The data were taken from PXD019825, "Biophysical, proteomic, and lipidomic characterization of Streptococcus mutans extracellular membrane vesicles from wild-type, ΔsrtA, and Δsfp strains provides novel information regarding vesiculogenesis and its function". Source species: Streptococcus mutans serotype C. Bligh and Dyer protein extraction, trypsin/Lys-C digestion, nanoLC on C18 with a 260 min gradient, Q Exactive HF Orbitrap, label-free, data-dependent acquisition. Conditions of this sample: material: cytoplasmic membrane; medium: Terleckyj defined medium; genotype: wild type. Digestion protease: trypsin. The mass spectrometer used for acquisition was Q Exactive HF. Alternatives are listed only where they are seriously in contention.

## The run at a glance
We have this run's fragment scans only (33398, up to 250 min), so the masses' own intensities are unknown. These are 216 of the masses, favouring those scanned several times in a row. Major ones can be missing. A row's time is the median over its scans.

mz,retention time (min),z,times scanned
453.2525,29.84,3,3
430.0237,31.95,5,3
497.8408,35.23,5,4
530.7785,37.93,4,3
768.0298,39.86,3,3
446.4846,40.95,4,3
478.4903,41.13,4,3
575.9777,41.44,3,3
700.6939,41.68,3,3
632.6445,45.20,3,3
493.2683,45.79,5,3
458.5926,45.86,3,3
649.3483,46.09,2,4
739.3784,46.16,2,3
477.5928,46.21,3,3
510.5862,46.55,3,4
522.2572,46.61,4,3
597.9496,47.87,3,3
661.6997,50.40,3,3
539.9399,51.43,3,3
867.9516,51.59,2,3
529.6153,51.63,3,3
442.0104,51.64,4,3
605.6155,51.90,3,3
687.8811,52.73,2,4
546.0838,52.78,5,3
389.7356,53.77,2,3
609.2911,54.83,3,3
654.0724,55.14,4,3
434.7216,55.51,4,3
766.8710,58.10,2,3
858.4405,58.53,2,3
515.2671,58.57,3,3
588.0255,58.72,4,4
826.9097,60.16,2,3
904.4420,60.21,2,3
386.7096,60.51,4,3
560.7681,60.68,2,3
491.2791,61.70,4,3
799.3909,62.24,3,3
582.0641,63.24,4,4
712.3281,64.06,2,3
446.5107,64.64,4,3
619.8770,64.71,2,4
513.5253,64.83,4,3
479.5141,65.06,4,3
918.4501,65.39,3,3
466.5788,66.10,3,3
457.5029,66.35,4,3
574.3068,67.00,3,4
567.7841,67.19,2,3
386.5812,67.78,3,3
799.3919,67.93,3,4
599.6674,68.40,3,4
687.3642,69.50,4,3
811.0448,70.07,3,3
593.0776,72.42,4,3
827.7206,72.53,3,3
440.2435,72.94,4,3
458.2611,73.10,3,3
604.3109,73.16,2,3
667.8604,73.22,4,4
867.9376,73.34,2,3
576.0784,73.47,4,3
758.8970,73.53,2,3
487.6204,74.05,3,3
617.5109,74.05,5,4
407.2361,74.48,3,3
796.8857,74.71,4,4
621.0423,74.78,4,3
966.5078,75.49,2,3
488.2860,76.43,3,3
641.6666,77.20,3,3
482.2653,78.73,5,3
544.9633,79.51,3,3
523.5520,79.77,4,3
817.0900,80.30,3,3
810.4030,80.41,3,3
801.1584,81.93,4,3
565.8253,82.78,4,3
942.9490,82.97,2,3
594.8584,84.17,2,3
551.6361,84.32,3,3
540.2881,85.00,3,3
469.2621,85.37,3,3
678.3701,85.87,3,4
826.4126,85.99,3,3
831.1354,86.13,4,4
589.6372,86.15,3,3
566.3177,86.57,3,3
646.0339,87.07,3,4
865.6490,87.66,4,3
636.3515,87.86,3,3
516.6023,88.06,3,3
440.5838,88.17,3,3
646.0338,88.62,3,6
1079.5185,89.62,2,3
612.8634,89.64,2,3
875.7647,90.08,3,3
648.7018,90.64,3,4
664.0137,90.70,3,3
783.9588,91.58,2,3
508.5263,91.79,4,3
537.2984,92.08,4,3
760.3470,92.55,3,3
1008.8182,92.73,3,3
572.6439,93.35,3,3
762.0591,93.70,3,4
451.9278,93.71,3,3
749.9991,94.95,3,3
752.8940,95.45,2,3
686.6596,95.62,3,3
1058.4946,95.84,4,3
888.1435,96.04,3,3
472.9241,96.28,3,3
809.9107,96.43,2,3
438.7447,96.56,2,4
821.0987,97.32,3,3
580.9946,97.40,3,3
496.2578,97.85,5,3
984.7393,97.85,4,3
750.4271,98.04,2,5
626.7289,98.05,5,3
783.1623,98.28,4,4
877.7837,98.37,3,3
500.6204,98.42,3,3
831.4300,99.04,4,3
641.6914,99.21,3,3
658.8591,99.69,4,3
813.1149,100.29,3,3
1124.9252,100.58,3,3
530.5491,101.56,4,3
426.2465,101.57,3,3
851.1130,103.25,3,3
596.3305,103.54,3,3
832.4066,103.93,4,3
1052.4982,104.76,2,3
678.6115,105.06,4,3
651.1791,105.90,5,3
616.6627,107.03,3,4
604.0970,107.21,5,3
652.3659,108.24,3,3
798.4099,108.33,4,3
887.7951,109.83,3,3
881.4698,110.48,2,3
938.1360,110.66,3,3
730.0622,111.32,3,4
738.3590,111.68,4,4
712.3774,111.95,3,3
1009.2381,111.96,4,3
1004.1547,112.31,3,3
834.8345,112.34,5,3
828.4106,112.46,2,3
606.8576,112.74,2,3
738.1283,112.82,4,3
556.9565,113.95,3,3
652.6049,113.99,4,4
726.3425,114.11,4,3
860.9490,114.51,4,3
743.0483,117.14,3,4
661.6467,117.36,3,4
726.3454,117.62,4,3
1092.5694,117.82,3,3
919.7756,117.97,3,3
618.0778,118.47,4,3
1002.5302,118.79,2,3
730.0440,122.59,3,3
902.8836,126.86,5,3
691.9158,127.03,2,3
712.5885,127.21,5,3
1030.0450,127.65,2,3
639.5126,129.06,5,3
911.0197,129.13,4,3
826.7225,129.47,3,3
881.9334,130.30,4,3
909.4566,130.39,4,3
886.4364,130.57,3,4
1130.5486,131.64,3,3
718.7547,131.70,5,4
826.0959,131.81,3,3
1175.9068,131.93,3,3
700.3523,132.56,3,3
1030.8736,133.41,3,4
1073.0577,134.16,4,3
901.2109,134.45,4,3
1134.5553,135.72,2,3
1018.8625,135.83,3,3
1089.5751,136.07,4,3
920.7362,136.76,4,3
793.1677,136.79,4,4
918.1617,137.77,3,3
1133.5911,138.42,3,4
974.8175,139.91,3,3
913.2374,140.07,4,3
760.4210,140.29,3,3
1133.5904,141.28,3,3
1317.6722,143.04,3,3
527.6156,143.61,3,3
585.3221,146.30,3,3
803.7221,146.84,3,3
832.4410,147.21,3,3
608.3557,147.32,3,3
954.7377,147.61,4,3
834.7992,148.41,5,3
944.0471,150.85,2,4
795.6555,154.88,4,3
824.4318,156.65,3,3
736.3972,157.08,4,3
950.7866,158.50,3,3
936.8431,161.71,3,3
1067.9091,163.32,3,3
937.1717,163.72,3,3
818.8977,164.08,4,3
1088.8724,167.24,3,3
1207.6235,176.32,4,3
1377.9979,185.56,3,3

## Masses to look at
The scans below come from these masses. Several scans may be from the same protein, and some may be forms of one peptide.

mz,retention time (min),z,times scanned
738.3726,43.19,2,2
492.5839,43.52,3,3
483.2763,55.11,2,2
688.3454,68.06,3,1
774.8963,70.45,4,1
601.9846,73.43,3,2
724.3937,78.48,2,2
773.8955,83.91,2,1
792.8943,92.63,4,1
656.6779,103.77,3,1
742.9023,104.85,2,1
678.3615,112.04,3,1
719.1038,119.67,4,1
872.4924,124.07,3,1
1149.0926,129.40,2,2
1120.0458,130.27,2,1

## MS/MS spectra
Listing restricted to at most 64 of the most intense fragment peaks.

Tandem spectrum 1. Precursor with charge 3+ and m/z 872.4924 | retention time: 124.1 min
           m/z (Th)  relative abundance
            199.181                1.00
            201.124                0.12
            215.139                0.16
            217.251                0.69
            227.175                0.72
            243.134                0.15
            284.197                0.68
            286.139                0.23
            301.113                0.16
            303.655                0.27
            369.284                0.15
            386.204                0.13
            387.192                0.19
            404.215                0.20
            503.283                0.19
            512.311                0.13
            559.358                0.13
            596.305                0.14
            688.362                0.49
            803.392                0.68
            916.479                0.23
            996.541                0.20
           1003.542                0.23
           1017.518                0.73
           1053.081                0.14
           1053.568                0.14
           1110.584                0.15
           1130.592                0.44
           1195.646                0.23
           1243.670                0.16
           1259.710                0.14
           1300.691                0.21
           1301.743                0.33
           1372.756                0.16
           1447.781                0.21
Interpreted peaks: a2+ at 199.181, y9+ at 1017.518, b2+ at 227.175, b3+ at 284.197, y7+ at 803.392, y6+ at 688.362, y10+ at 1130.592, y8+ at 916.479, internal GID at 286.139, y12+ at 1300.691, y13+ at 1447.781, y3+ at 404.215, y4+ at 503.283, y3-NH3+ at 387.192, internal LT at 215.139, y11+ at 1243.670, internal DGQ at 301.113, b5+ at 512.311, y3-H2O+ at 386.204, internal SI at 201.124
Peptide: LLGIDLGGTSIKFGILTLDGQVQEK, 99%
Protein: Glucokinase (glk, Q8DVE8)

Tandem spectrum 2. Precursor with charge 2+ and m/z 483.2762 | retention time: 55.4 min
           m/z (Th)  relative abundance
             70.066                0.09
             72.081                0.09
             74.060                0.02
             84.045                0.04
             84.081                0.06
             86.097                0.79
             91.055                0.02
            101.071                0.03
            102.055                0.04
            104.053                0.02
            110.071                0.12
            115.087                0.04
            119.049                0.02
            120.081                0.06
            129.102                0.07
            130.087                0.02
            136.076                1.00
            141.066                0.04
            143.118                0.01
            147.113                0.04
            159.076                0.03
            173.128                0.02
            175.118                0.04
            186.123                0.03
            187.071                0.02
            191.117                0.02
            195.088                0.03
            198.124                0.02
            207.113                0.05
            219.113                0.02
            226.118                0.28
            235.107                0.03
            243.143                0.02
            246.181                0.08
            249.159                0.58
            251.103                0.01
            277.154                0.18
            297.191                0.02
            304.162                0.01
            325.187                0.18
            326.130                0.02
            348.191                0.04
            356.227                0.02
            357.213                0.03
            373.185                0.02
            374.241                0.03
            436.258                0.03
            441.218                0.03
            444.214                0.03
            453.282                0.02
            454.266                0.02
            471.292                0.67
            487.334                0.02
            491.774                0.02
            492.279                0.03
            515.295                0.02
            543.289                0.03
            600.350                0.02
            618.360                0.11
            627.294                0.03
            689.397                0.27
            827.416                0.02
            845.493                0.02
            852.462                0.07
Interpreted peaks: imm Y at 136.076, imm L/I at 86.097, y4+ at 471.292, a2+ at 249.159, internal PQ at 226.118, y6+ at 689.397, internal PQV at 325.187, b2+ at 277.154, y5+ at 618.360, imm V at 72.081, imm P at 70.066, y2+ at 246.181, y1-H2O+ at 129.102, y7+ at 852.462, imm F at 120.081, imm K-NH3 at 84.081, internal YA-CO at 207.113, b3+ at 348.191, y1+ at 147.113, imm Q-NH3 at 84.045, internal YA at 235.107, imm Q at 101.071, y3-NH3+ at 357.213, y3+ at 374.241, y1-NH3+ at 130.087, internal AF-CO at 191.117, y4-H2O+ at 453.282, y4-NH3+ at 454.266, internal FPQ at 373.185, internal AF at 219.113, y3-H2O+ at 356.227, internal PQ-CO at 198.124
Peptide: LYAFPQVK, 99%
Protein: Glucokinase (glk, Q8DVE8)

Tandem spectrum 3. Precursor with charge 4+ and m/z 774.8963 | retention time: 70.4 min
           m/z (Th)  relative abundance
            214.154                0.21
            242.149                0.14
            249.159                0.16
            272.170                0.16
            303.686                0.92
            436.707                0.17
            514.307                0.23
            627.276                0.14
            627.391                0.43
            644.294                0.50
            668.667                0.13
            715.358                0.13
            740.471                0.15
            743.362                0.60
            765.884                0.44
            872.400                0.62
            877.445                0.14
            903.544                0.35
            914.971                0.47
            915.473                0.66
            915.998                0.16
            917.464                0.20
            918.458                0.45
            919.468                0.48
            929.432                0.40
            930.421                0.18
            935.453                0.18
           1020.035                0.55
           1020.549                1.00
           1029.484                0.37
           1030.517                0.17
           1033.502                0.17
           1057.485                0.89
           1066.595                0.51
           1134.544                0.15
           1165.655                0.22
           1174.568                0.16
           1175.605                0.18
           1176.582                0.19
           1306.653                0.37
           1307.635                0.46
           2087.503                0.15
Interpreted peaks: y16++ at 1020.549, b10+ at 1057.485, y14++ at 915.473, b8+ at 872.400, b7+ at 743.362, y8+ at 1066.595, b6+ at 644.294, y5+ at 627.391, b9+ at 929.432, a10+ at 1029.484, y7+ at 903.544, y4+ at 514.307, y9+ at 1165.655, b8++ at 436.707, y2+ at 272.170, y6+ at 740.471, b6-NH3+ at 627.276
Peptide: SGDRVEVEGQPIYN[Deamidated]EEKVYYLLNKPR, 55%; alternatively SGDRVEVEGQPIYNEEKVYYLLNKPR as its M+1 isotope, 35%
Either deamidation, or the instrument picked a heavier isotope.
Protein: Pseudouridine synthase (rluB, Q8DSR0)

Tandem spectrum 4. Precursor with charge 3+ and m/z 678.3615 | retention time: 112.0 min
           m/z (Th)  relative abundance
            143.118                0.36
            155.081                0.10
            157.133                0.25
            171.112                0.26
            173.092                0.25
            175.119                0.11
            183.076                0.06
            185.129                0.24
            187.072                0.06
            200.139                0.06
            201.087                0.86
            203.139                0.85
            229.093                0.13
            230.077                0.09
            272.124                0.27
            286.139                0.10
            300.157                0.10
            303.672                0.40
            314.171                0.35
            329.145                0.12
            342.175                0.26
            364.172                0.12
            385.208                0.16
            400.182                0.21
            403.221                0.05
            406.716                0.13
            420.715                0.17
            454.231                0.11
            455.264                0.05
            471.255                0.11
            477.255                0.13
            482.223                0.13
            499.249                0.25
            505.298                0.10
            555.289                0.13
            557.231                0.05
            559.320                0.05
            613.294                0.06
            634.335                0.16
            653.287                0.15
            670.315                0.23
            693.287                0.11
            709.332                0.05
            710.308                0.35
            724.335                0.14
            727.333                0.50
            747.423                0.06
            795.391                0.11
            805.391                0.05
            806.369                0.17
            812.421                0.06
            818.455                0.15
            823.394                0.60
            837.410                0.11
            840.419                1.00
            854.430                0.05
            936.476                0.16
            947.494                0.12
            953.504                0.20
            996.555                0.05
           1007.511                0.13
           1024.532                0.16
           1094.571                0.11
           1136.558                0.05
Interpreted peaks: none made
Peptide: unidentified

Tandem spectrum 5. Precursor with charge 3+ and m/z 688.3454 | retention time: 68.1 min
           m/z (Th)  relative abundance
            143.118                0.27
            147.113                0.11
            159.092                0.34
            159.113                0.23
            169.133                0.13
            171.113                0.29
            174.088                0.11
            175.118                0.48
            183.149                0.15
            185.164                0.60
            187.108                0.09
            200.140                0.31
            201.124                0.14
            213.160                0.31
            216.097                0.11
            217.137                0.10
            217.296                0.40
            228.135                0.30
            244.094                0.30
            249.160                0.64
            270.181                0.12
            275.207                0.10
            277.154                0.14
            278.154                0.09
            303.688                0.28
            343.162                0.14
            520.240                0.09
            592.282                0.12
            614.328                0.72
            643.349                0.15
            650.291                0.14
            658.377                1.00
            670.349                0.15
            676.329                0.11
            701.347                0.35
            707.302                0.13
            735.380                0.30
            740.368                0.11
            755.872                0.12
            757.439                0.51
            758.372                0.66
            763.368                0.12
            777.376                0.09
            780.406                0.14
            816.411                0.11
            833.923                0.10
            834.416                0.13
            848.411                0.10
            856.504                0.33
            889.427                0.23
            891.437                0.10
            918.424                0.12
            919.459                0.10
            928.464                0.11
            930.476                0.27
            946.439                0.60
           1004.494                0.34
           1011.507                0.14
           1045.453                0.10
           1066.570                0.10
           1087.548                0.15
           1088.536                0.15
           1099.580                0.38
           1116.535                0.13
Interpreted peaks: y6+ at 614.328, y8+ at 758.372, y10+ at 946.439, y1+ at 175.118, b10-H2O+ at 1099.580, b6+ at 701.347, b9+ at 1004.494, a2+ at 200.140, b2+ at 228.135, y9+ at 889.427, internal GAVD at 343.162, y12+ at 1116.535, internal VGI at 270.181, y8-H2O+ at 740.368, b7+ at 848.411, internal KEDF at 520.240
Peptide: NLTKEDFVGIGMGSPGAVDR, 99%
Protein: Glucokinase (glk, Q8DVE8)

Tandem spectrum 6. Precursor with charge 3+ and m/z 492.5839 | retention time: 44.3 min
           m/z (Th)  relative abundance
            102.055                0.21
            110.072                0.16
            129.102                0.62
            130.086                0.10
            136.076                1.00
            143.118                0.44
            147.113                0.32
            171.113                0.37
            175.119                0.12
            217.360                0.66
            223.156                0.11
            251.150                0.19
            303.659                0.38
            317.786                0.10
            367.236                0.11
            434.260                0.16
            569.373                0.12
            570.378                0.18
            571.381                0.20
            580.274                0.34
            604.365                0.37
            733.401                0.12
Interpreted peaks: imm Y at 136.076, y1-H2O+ at 129.102, internal GI-CO at 143.118, y6+ at 604.365, internal GI at 171.113, b5+ at 580.274, y1+ at 147.113, imm E at 102.055, b2+ at 251.150, imm H at 110.072, y4+ at 434.260, y7+ at 733.401, a2+ at 223.156, y1-NH3+ at 130.086
Peptide: HLAEEYEGISSIK, 99%
Protein: Glucokinase (glk, Q8DVE8)

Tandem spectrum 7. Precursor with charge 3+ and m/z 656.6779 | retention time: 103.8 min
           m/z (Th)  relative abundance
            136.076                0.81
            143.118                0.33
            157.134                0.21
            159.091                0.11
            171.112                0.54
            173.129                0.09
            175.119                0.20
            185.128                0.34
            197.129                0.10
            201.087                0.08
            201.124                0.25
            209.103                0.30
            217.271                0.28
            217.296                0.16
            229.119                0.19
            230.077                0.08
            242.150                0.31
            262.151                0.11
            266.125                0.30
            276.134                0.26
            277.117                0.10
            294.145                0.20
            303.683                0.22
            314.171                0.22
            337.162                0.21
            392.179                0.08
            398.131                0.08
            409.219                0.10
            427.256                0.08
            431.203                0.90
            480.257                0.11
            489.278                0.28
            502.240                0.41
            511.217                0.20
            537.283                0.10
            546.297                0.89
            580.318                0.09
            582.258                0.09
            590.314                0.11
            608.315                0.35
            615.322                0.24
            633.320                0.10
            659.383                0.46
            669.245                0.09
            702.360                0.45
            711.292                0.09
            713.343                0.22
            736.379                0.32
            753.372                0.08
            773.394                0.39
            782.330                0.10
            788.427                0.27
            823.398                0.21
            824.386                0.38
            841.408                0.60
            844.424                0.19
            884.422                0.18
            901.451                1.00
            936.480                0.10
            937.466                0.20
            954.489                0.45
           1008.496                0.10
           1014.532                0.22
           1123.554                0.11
Interpreted peaks: y9+ at 901.451, y3+ at 431.203, b9+ at 841.408, internal LG at 171.112, y6+ at 702.360, b10+ at 954.489, y4+ at 502.240, y7+ at 773.394, b9-NH3+ at 824.386, b2+ at 185.128, internal LG-CO at 143.118, internal AGI at 242.150, internal AH at 209.103, internal HQ at 266.125, y2-H2O+ at 276.134, internal SL at 201.124, y5+ at 615.322, b3+ at 314.171, y10+ at 1014.532, b7+ at 713.343, a2+ at 157.134, internal AHQ at 337.162, b9-H2O+ at 823.398, b10-NH3+ at 937.466, y2+ at 294.145, y8+ at 844.424, y9-NH3+ at 884.422, y2-NH3+ at 277.117, b10-H2O+ at 936.480, internal SLAH at 409.219, internal SL-CO at 173.129, internal AE at 201.087, internal ND at 230.077, b4+ at 427.256
Peptide: IAELGNDAGIIGAASLAHQF, 99%
Protein: Glucokinase (glk, Q8DVE8)

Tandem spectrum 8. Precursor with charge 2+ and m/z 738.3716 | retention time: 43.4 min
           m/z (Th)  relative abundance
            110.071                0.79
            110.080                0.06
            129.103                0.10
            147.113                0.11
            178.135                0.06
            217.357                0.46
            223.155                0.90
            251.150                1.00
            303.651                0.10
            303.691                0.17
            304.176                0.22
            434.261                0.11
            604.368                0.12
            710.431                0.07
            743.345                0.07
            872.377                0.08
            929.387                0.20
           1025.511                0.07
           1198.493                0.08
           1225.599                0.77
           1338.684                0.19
Same neutral mass as scan 6, in a different charge state. Recurring here: that scan's b2+, y1+, y4+ and y6+.
Interpreted peaks: b2+ at 251.150, a2+ at 223.155, imm H at 110.071, y11+ at 1225.599, b3-H2O+ at 304.176, b8+ at 929.387, y12+ at 1338.684, y6+ at 604.368, y4+ at 434.261, y1+ at 147.113, y1-H2O+ at 129.103, b7+ at 872.377, b6+ at 743.345, y9+ at 1025.511
Peptide: HLAEEYEGISSIK, 99%
Protein: Glucokinase (glk, Q8DVE8)

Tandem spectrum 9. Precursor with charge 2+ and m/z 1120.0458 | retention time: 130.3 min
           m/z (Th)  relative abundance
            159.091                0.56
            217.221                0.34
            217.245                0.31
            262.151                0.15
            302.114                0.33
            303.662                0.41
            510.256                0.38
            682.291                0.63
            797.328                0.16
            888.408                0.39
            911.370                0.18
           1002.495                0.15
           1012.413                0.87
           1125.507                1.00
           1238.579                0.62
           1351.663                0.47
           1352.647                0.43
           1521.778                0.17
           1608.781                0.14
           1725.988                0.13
Interpreted peaks: y10+ at 1125.507, y9+ at 1012.413, y6+ at 682.291, y11+ at 1238.579, imm W at 159.091, y12+ at 1351.663, b8+ at 888.408, y4+ at 510.256, internal DW at 302.114, y8+ at 911.370, y14+ at 1521.778, y7+ at 797.328, y15+ at 1608.781
Peptide: LDWDTSGLLILTNDGDFTDK, 99%
Protein: Pseudouridine synthase (rluB, Q8DSR0)

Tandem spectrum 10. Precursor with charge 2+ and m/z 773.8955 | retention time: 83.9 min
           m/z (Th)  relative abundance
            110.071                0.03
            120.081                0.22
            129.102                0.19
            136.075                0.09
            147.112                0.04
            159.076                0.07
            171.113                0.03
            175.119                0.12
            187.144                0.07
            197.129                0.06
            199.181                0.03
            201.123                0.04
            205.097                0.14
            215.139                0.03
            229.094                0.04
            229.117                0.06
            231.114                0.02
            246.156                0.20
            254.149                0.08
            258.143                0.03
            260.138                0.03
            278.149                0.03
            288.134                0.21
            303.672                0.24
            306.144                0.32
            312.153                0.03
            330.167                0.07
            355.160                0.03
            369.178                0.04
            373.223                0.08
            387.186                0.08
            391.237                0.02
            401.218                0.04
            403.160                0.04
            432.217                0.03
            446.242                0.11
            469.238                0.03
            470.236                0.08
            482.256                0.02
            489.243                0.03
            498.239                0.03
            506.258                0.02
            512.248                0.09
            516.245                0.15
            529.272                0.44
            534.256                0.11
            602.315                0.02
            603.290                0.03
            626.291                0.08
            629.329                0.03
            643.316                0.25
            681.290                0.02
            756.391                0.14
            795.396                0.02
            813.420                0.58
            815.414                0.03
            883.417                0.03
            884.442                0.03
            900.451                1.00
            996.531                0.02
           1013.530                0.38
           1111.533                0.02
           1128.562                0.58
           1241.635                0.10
Interpreted peaks: y9+ at 900.451, y8+ at 813.420, y11+ at 1128.562, y5+ at 529.272, y10+ at 1013.530, b3+ at 306.144, y6+ at 643.316, imm F at 120.081, b3-H2O+ at 288.134, y2+ at 246.156, b5-H2O+ at 516.245, y7+ at 756.391, b2+ at 205.097, y1+ at 175.119, b5+ at 534.256, y12+ at 1241.635, y5-NH3+ at 512.248, internal GTLD at 387.186, y6-NH3+ at 626.291, internal TL-CO at 187.144, internal TLD at 330.167, internal GT at 159.076, internal TL-H2O at 197.129, internal LD at 229.117, internal LS at 201.123, b4-H2O+ at 401.218, internal TL at 215.139, a3+ at 278.149, internal TLD-H2O at 312.153, internal LSG at 258.143, y9-NH3+ at 883.417, b6-H2O+ at 629.329, internal GL at 171.113, y4+ at 432.217, internal PGEA at 355.160, y11-NH3+ at 1111.533, a5+ at 506.258
Peptide: FGTLDLSGLNPGEAR, 99%
Protein: Pseudouridine synthase (rluB, Q8DSR0)

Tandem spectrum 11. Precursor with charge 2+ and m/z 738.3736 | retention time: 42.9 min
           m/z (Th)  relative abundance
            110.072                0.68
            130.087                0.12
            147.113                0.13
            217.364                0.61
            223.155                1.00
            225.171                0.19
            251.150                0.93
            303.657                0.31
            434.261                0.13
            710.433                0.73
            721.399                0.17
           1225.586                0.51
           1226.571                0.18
The same neutral mass as scan 6, at another charge. Recurring here: that scan's b2+, y1+ and y4+.
Interpreted peaks: a2+ at 223.155, b2+ at 251.150, imm H at 110.072, y11+ at 1225.586, y4+ at 434.261, y1+ at 147.113, y1-NH3+ at 130.087
Peptide: HLAEEYEGISSIK, 90%
Protein: Glucokinase (glk, Q8DVE8)

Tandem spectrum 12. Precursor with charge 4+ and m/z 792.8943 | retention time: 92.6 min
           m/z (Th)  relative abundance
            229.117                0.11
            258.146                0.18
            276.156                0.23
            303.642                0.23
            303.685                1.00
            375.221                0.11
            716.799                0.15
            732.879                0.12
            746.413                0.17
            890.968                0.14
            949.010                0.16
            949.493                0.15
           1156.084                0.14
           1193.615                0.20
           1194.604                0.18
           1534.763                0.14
Interpreted peaks: y2+ at 276.156, y11+ at 1193.615, y2-H2O+ at 258.146, y7+ at 746.413, y17++ at 890.968, y22++ at 1156.084, y15+ at 1534.763, y3+ at 375.221
Peptide: AGIDNGDDVSSKDIFVAAQAGDKFANSVVEK as its M+1 isotope, 50%; alternatively AGIDN[Deamidated]GDDVSSKDIFVAAQAGDKFANSVVEK, 5%
Either deamidation, or the instrument picked a heavier isotope.
Protein: Glucokinase (glk, Q8DVE8), if the peptide is right

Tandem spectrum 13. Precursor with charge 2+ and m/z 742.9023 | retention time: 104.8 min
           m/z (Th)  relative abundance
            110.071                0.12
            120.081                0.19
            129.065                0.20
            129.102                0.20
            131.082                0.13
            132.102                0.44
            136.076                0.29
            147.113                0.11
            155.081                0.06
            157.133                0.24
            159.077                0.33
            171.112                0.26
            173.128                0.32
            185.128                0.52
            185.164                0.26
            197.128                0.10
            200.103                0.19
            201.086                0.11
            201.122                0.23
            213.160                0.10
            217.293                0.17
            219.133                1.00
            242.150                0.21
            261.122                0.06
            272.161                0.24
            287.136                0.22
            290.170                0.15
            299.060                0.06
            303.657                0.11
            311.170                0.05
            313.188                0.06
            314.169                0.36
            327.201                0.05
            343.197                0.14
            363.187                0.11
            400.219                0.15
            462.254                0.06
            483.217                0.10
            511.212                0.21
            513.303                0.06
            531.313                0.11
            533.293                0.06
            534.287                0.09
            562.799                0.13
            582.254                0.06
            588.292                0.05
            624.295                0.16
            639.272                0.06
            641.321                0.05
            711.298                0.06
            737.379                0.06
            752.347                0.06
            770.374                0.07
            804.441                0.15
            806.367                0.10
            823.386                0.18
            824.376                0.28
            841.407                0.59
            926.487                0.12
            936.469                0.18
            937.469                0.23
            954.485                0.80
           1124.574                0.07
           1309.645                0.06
Compared with scan 7, the neutral mass is about 483.22 Da lighter. The peaks in common include that scan's b2+, b3+, b9+ and b10+. Moved by the same mass: scan 7's y5+ to 132.102 (y1+ here), y6+ to 219.133 (y2+ here), y7+ to 290.170 (y3+ here), y10+ to 531.313 (y6+ here).
Interpreted peaks: y2+ at 219.133, b10+ at 954.485, b9+ at 841.407, b2+ at 185.128, y1+ at 132.102, b3+ at 314.169, internal AS at 159.077, b9-NH3+ at 824.376, internal LG at 171.112, a2+ at 157.133, y3-H2O+ at 272.161, y2-H2O+ at 201.122, b10-NH3+ at 937.469, internal GAAS at 287.136, internal AGI at 242.150, internal AG at 129.065, internal GAA at 200.103, b9-H2O+ at 823.386, b10-H2O+ at 936.469, y5-H2O+ at 400.219, y3+ at 290.170, y4-H2O+ at 343.197, internal AS-CO at 131.082, a10+ at 926.487, y6+ at 531.313, internal AE at 201.086, y6-H2O+ at 513.303, internal IGAA at 313.188
Peptide: IAELGNDAGIIGAASL, 98%
Protein: Glucokinase (glk, Q8DVE8)

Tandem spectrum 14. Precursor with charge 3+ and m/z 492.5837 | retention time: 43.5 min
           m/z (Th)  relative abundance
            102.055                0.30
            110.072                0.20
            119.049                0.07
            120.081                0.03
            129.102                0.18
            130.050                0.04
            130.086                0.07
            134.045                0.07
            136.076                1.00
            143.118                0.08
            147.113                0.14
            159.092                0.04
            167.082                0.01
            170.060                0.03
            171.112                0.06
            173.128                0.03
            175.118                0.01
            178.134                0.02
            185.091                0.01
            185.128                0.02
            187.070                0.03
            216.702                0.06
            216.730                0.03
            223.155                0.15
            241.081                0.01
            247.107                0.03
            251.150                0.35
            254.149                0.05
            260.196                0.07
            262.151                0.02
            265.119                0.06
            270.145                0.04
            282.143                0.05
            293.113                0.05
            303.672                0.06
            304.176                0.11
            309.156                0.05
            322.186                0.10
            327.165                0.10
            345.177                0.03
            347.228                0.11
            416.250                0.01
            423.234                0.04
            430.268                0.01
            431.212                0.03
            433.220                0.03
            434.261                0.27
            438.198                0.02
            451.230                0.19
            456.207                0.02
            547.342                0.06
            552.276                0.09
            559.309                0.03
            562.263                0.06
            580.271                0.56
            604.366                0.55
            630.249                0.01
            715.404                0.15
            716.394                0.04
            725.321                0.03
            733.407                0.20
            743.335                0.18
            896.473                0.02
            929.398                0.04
The same precursor as scan 6. Shared peaks include that scan's b2+, b5+, y1+, y4+, y6+ and y7+.
Interpreted peaks: imm Y at 136.076, b5+ at 580.271, y6+ at 604.366, b2+ at 251.150, imm E at 102.055, y4+ at 434.261, imm H at 110.072, y7+ at 733.407, b4+ at 451.230, b6+ at 743.335, y1-H2O+ at 129.102, a2+ at 223.155, y1+ at 147.113, y3+ at 347.228, b3-H2O+ at 304.176, b3+ at 322.186, a5+ at 552.276, internal GI-CO at 143.118, y2+ at 260.196, y1-NH3+ at 130.086, internal GI at 171.112, b5-H2O+ at 562.263, internal EY-CO at 265.119, y5+ at 547.342, internal EY at 293.113, b8+ at 929.398, a4+ at 423.234, b6-H2O+ at 725.321, b4-H2O+ at 433.220, internal GISS at 345.177, internal EG at 187.070, internal LA at 185.128, y8+ at 896.473, y4-H2O+ at 416.250
Peptide: HLAEEYEGISSIK, 99%
Protein: Glucokinase (glk, Q8DVE8)

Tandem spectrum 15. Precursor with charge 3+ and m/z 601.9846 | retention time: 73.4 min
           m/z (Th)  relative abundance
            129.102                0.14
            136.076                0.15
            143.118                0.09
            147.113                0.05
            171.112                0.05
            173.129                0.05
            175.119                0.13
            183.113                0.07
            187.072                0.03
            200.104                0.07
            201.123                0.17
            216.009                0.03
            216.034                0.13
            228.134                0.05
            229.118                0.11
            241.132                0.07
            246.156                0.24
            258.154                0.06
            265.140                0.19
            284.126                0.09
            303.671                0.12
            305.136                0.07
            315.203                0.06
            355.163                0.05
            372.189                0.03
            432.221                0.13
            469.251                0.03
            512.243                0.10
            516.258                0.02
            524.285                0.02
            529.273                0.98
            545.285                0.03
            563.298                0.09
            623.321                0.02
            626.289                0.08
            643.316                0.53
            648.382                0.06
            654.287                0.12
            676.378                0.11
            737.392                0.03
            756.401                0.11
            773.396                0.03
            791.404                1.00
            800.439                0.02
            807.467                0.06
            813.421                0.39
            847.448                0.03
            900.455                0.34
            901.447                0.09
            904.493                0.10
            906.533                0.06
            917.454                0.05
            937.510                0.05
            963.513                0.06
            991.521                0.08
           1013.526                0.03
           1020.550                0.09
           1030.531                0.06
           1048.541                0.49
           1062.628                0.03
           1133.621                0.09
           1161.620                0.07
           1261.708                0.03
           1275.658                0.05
Against scan 10, the neutral mass is about 257.16 Da heavier. Recurring here: scan 10's y1+, y2+, y4+, y5+, y6+, y7+, y8+ and y9+. Shifted by that mass: that scan's b3+ to 563.298 (b5+ here), b5+ to 791.404 (b7+ here).
Interpreted peaks: b7+ at 791.404, y5+ at 529.273, y6+ at 643.316, b10+ at 1048.541, y8+ at 813.421, y9+ at 900.455, y2+ at 246.156, y5++ at 265.140, internal LS at 201.123, y1+ at 175.119, y4+ at 432.221, y7+ at 756.401, internal LD at 229.118, b6+ at 676.378, y5-NH3+ at 512.243, b8+ at 904.493, b5+ at 563.298, internal GL-CO at 143.118, a10+ at 1020.550, internal PGE at 284.126, b9+ at 991.521, y6-NH3+ at 626.289, b11+ at 1161.620, internal LS-H2O at 183.113, b2-NH3+ at 241.132, b10-H2O+ at 1030.531, a6+ at 648.382, b2+ at 258.154, internal LS-CO at 173.129, b12+ at 1275.658, internal GL at 171.112, internal PGEA at 355.163, internal LN at 228.134, b7-H2O+ at 773.396, internal SGLN at 372.189, b5-H2O+ at 545.285, internal GE at 187.072, b10-NH3++ at 516.258
Peptide: TRFGTLDLSGLNPGEAR, 99%
Protein: Pseudouridine synthase (rluB, Q8DSR0)

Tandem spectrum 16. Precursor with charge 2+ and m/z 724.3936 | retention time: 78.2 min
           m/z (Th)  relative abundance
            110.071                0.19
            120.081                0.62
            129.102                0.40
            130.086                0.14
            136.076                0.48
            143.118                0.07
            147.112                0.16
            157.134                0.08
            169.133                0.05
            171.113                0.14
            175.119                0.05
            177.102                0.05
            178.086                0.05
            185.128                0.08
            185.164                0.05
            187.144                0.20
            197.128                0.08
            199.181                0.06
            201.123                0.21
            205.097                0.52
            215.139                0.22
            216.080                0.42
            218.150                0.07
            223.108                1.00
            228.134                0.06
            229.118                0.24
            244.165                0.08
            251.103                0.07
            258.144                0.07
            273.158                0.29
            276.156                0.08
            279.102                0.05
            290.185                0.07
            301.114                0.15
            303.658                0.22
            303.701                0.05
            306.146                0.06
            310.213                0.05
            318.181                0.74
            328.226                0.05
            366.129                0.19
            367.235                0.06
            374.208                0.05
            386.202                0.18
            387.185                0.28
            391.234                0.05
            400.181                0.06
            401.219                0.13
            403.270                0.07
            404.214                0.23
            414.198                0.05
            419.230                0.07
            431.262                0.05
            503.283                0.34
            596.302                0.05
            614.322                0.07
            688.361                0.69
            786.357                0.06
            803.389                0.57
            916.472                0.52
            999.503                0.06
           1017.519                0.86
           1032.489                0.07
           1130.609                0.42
Compared with scan 1, this peptide measures about 1167.68 Da lighter. Recurring here: scan 1's y3+, y4+, y6+, y7+, y8+, y9+ and y10+.
Interpreted peaks: y9+ at 1017.519, b3+ at 318.181, y6+ at 688.361, imm F at 120.081, y7+ at 803.389, y8+ at 916.472, b2+ at 205.097, y10+ at 1130.609, y1-H2O+ at 129.102, y4+ at 503.283, y3-NH3+ at 387.185, internal LD at 229.118, y3+ at 404.214, internal LT at 215.139, internal LD-CO at 201.123, internal LT-CO at 187.144, y3-H2O+ at 386.202, y1+ at 147.112, internal DGQ at 301.114, internal GI at 171.113, y1-NH3+ at 130.086, y2+ at 276.156, internal LT-H2O at 197.128, a3+ at 290.185, y2-H2O+ at 258.144, internal GI-CO at 143.118, a4+ at 403.270, y7-NH3+ at 786.357, internal DGQV at 400.181, y9-H2O+ at 999.503, internal QV at 228.134, a2+ at 177.102, internal LDGQ at 414.198, internal ILT-H2O at 310.213, b4+ at 431.262, internal ILT at 328.226
Peptide: FGILTLDGQVQEK, 99%
Protein: Glucokinase (glk, Q8DVE8)

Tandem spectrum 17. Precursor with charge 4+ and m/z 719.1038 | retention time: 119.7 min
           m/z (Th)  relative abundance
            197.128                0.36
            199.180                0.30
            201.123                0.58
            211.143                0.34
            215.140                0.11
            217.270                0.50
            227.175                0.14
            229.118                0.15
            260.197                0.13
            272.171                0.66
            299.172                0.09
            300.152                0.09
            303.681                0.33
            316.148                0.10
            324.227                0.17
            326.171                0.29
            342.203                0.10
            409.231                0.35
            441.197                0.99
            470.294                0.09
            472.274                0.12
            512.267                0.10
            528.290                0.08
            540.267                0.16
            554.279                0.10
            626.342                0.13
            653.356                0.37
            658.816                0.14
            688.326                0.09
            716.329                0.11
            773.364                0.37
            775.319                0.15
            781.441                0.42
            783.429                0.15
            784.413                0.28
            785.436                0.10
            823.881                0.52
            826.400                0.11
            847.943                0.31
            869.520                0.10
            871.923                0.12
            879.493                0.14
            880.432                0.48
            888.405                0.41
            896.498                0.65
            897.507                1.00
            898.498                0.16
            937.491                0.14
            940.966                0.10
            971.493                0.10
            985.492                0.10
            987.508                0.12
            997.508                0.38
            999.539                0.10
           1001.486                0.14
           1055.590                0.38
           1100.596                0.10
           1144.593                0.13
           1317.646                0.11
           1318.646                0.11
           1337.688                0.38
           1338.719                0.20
Interpreted peaks: y2+ at 272.171, a2+ at 201.123, y14++ at 823.881, y15++ at 880.432, y6+ at 781.441, b8+ at 888.405, y8+ at 997.508, y13++ at 773.364, y5+ at 653.356, y3+ at 409.231, b2+ at 229.118, b7+ at 775.319, b9+ at 1001.486, y11++ at 658.816, y9+ at 1144.593, y15-NH3++ at 871.923, y12++ at 716.329
Peptide: LDWDTSGLLILTNDGDFTDKMLHPR, 90%
Protein: Pseudouridine synthase (rluB, Q8DSR0)

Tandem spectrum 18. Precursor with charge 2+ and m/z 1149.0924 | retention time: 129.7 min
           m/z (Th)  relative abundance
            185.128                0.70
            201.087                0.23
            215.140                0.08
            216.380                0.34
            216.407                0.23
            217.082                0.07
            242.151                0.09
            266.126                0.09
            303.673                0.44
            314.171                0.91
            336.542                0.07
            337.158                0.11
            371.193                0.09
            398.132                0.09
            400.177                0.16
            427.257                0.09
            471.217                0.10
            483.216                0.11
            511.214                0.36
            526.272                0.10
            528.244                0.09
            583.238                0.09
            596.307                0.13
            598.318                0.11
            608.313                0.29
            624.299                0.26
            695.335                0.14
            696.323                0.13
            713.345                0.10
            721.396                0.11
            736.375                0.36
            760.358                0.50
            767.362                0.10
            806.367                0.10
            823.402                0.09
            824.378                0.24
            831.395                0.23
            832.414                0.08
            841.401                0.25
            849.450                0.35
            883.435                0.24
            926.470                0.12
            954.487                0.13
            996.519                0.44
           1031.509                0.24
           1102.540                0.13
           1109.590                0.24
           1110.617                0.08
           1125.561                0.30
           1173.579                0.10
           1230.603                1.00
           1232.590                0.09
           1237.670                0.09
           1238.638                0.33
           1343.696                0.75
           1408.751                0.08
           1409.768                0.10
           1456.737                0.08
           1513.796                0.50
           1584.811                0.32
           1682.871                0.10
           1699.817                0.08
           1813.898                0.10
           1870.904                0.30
Against scan 7, this peptide measures about 329.16 Da heavier. Recurring here: scan 7's b2+, b3+, b4+, b7+, b9+ and b10+. Moved by the same mass: that scan's y3+ to 760.358 (y6+ here), y4+ to 831.395 (y7+ here), y6+ to 1031.509 (y9+ here), y7+ to 1102.540 (y10+ here), y8+ to 1173.579 (y11+ here).
Interpreted peaks: y12+ at 1230.603, b3+ at 314.171, y13+ at 1343.696, b2+ at 185.128, y6+ at 760.358, y15+ at 1513.796, y16+ at 1584.811, y19+ at 1870.904, b9+ at 841.401, b9-NH3+ at 824.378, y9+ at 1031.509, y7+ at 831.395, internal AE at 201.087, b7-H2O+ at 695.335, y10+ at 1102.540, b10+ at 954.487, b7-NH3+ at 696.323, y8-H2O+ at 926.470, b6+ at 598.318, internal AHQ at 337.158, b8-NH3+ at 767.362, b7+ at 713.345, y11+ at 1173.579, internal HQFL at 526.272, y18+ at 1813.898, b4+ at 427.257, b9-H2O+ at 823.402, internal AELG at 371.193, internal AGI at 242.151, y2-H2O+ at 217.082
Peptide: IAELGNDAGIIGAASLAHQFLES, 99%
Protein: Glucokinase (glk, Q8DVE8)

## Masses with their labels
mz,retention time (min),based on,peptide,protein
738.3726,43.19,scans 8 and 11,HLAEEYEGISSIK,glk
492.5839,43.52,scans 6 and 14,HLAEEYEGISSIK,glk
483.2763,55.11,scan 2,LYAFPQVK,glk
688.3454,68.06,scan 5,NLTKEDFVGIGMGSPGAVDR,glk
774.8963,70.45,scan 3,SGDRVEVEGQPIYN[Deamidated]EEKVYYLLNKPR (uncertain),rluB
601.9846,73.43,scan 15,TRFGTLDLSGLNPGEAR,rluB
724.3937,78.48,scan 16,FGILTLDGQVQEK,glk
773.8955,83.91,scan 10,FGTLDLSGLNPGEAR,rluB
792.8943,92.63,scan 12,AGIDNGDDVSSKDIFVAAQAGDKFANSVVEK as its M+1 isotope (uncertain),"glk, if the peptide is right"
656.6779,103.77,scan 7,IAELGNDAGIIGAASLAHQF,glk
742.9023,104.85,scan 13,IAELGNDAGIIGAASL,glk
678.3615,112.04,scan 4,not assigned,-
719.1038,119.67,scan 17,LDWDTSGLLILTNDGDFTDKMLHPR,rluB
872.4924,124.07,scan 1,LLGIDLGGTSIKFGILTLDGQVQEK,glk
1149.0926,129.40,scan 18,IAELGNDAGIIGAASLAHQFLES,glk
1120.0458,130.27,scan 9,LDWDTSGLLILTNDGDFTDK,rluB

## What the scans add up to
- Scans 1, 2, 5, 6, 7, 8, 11, 13, 14, 16 and 18: 8 peptides of Glucokinase (glk, Q8DVE8). These scans cover residues 5-29, 59-78, 200-212, 287-294 and 301-323 of its 323 residues. Scan 12 may belong here too.
- Scans 3, 9, 10, 15 and 17: 5 peptides of Pseudouridine synthase (rluB, Q8DSR0). These scans cover residues 43-68, 100-124 and 206-222 of its 240 residues.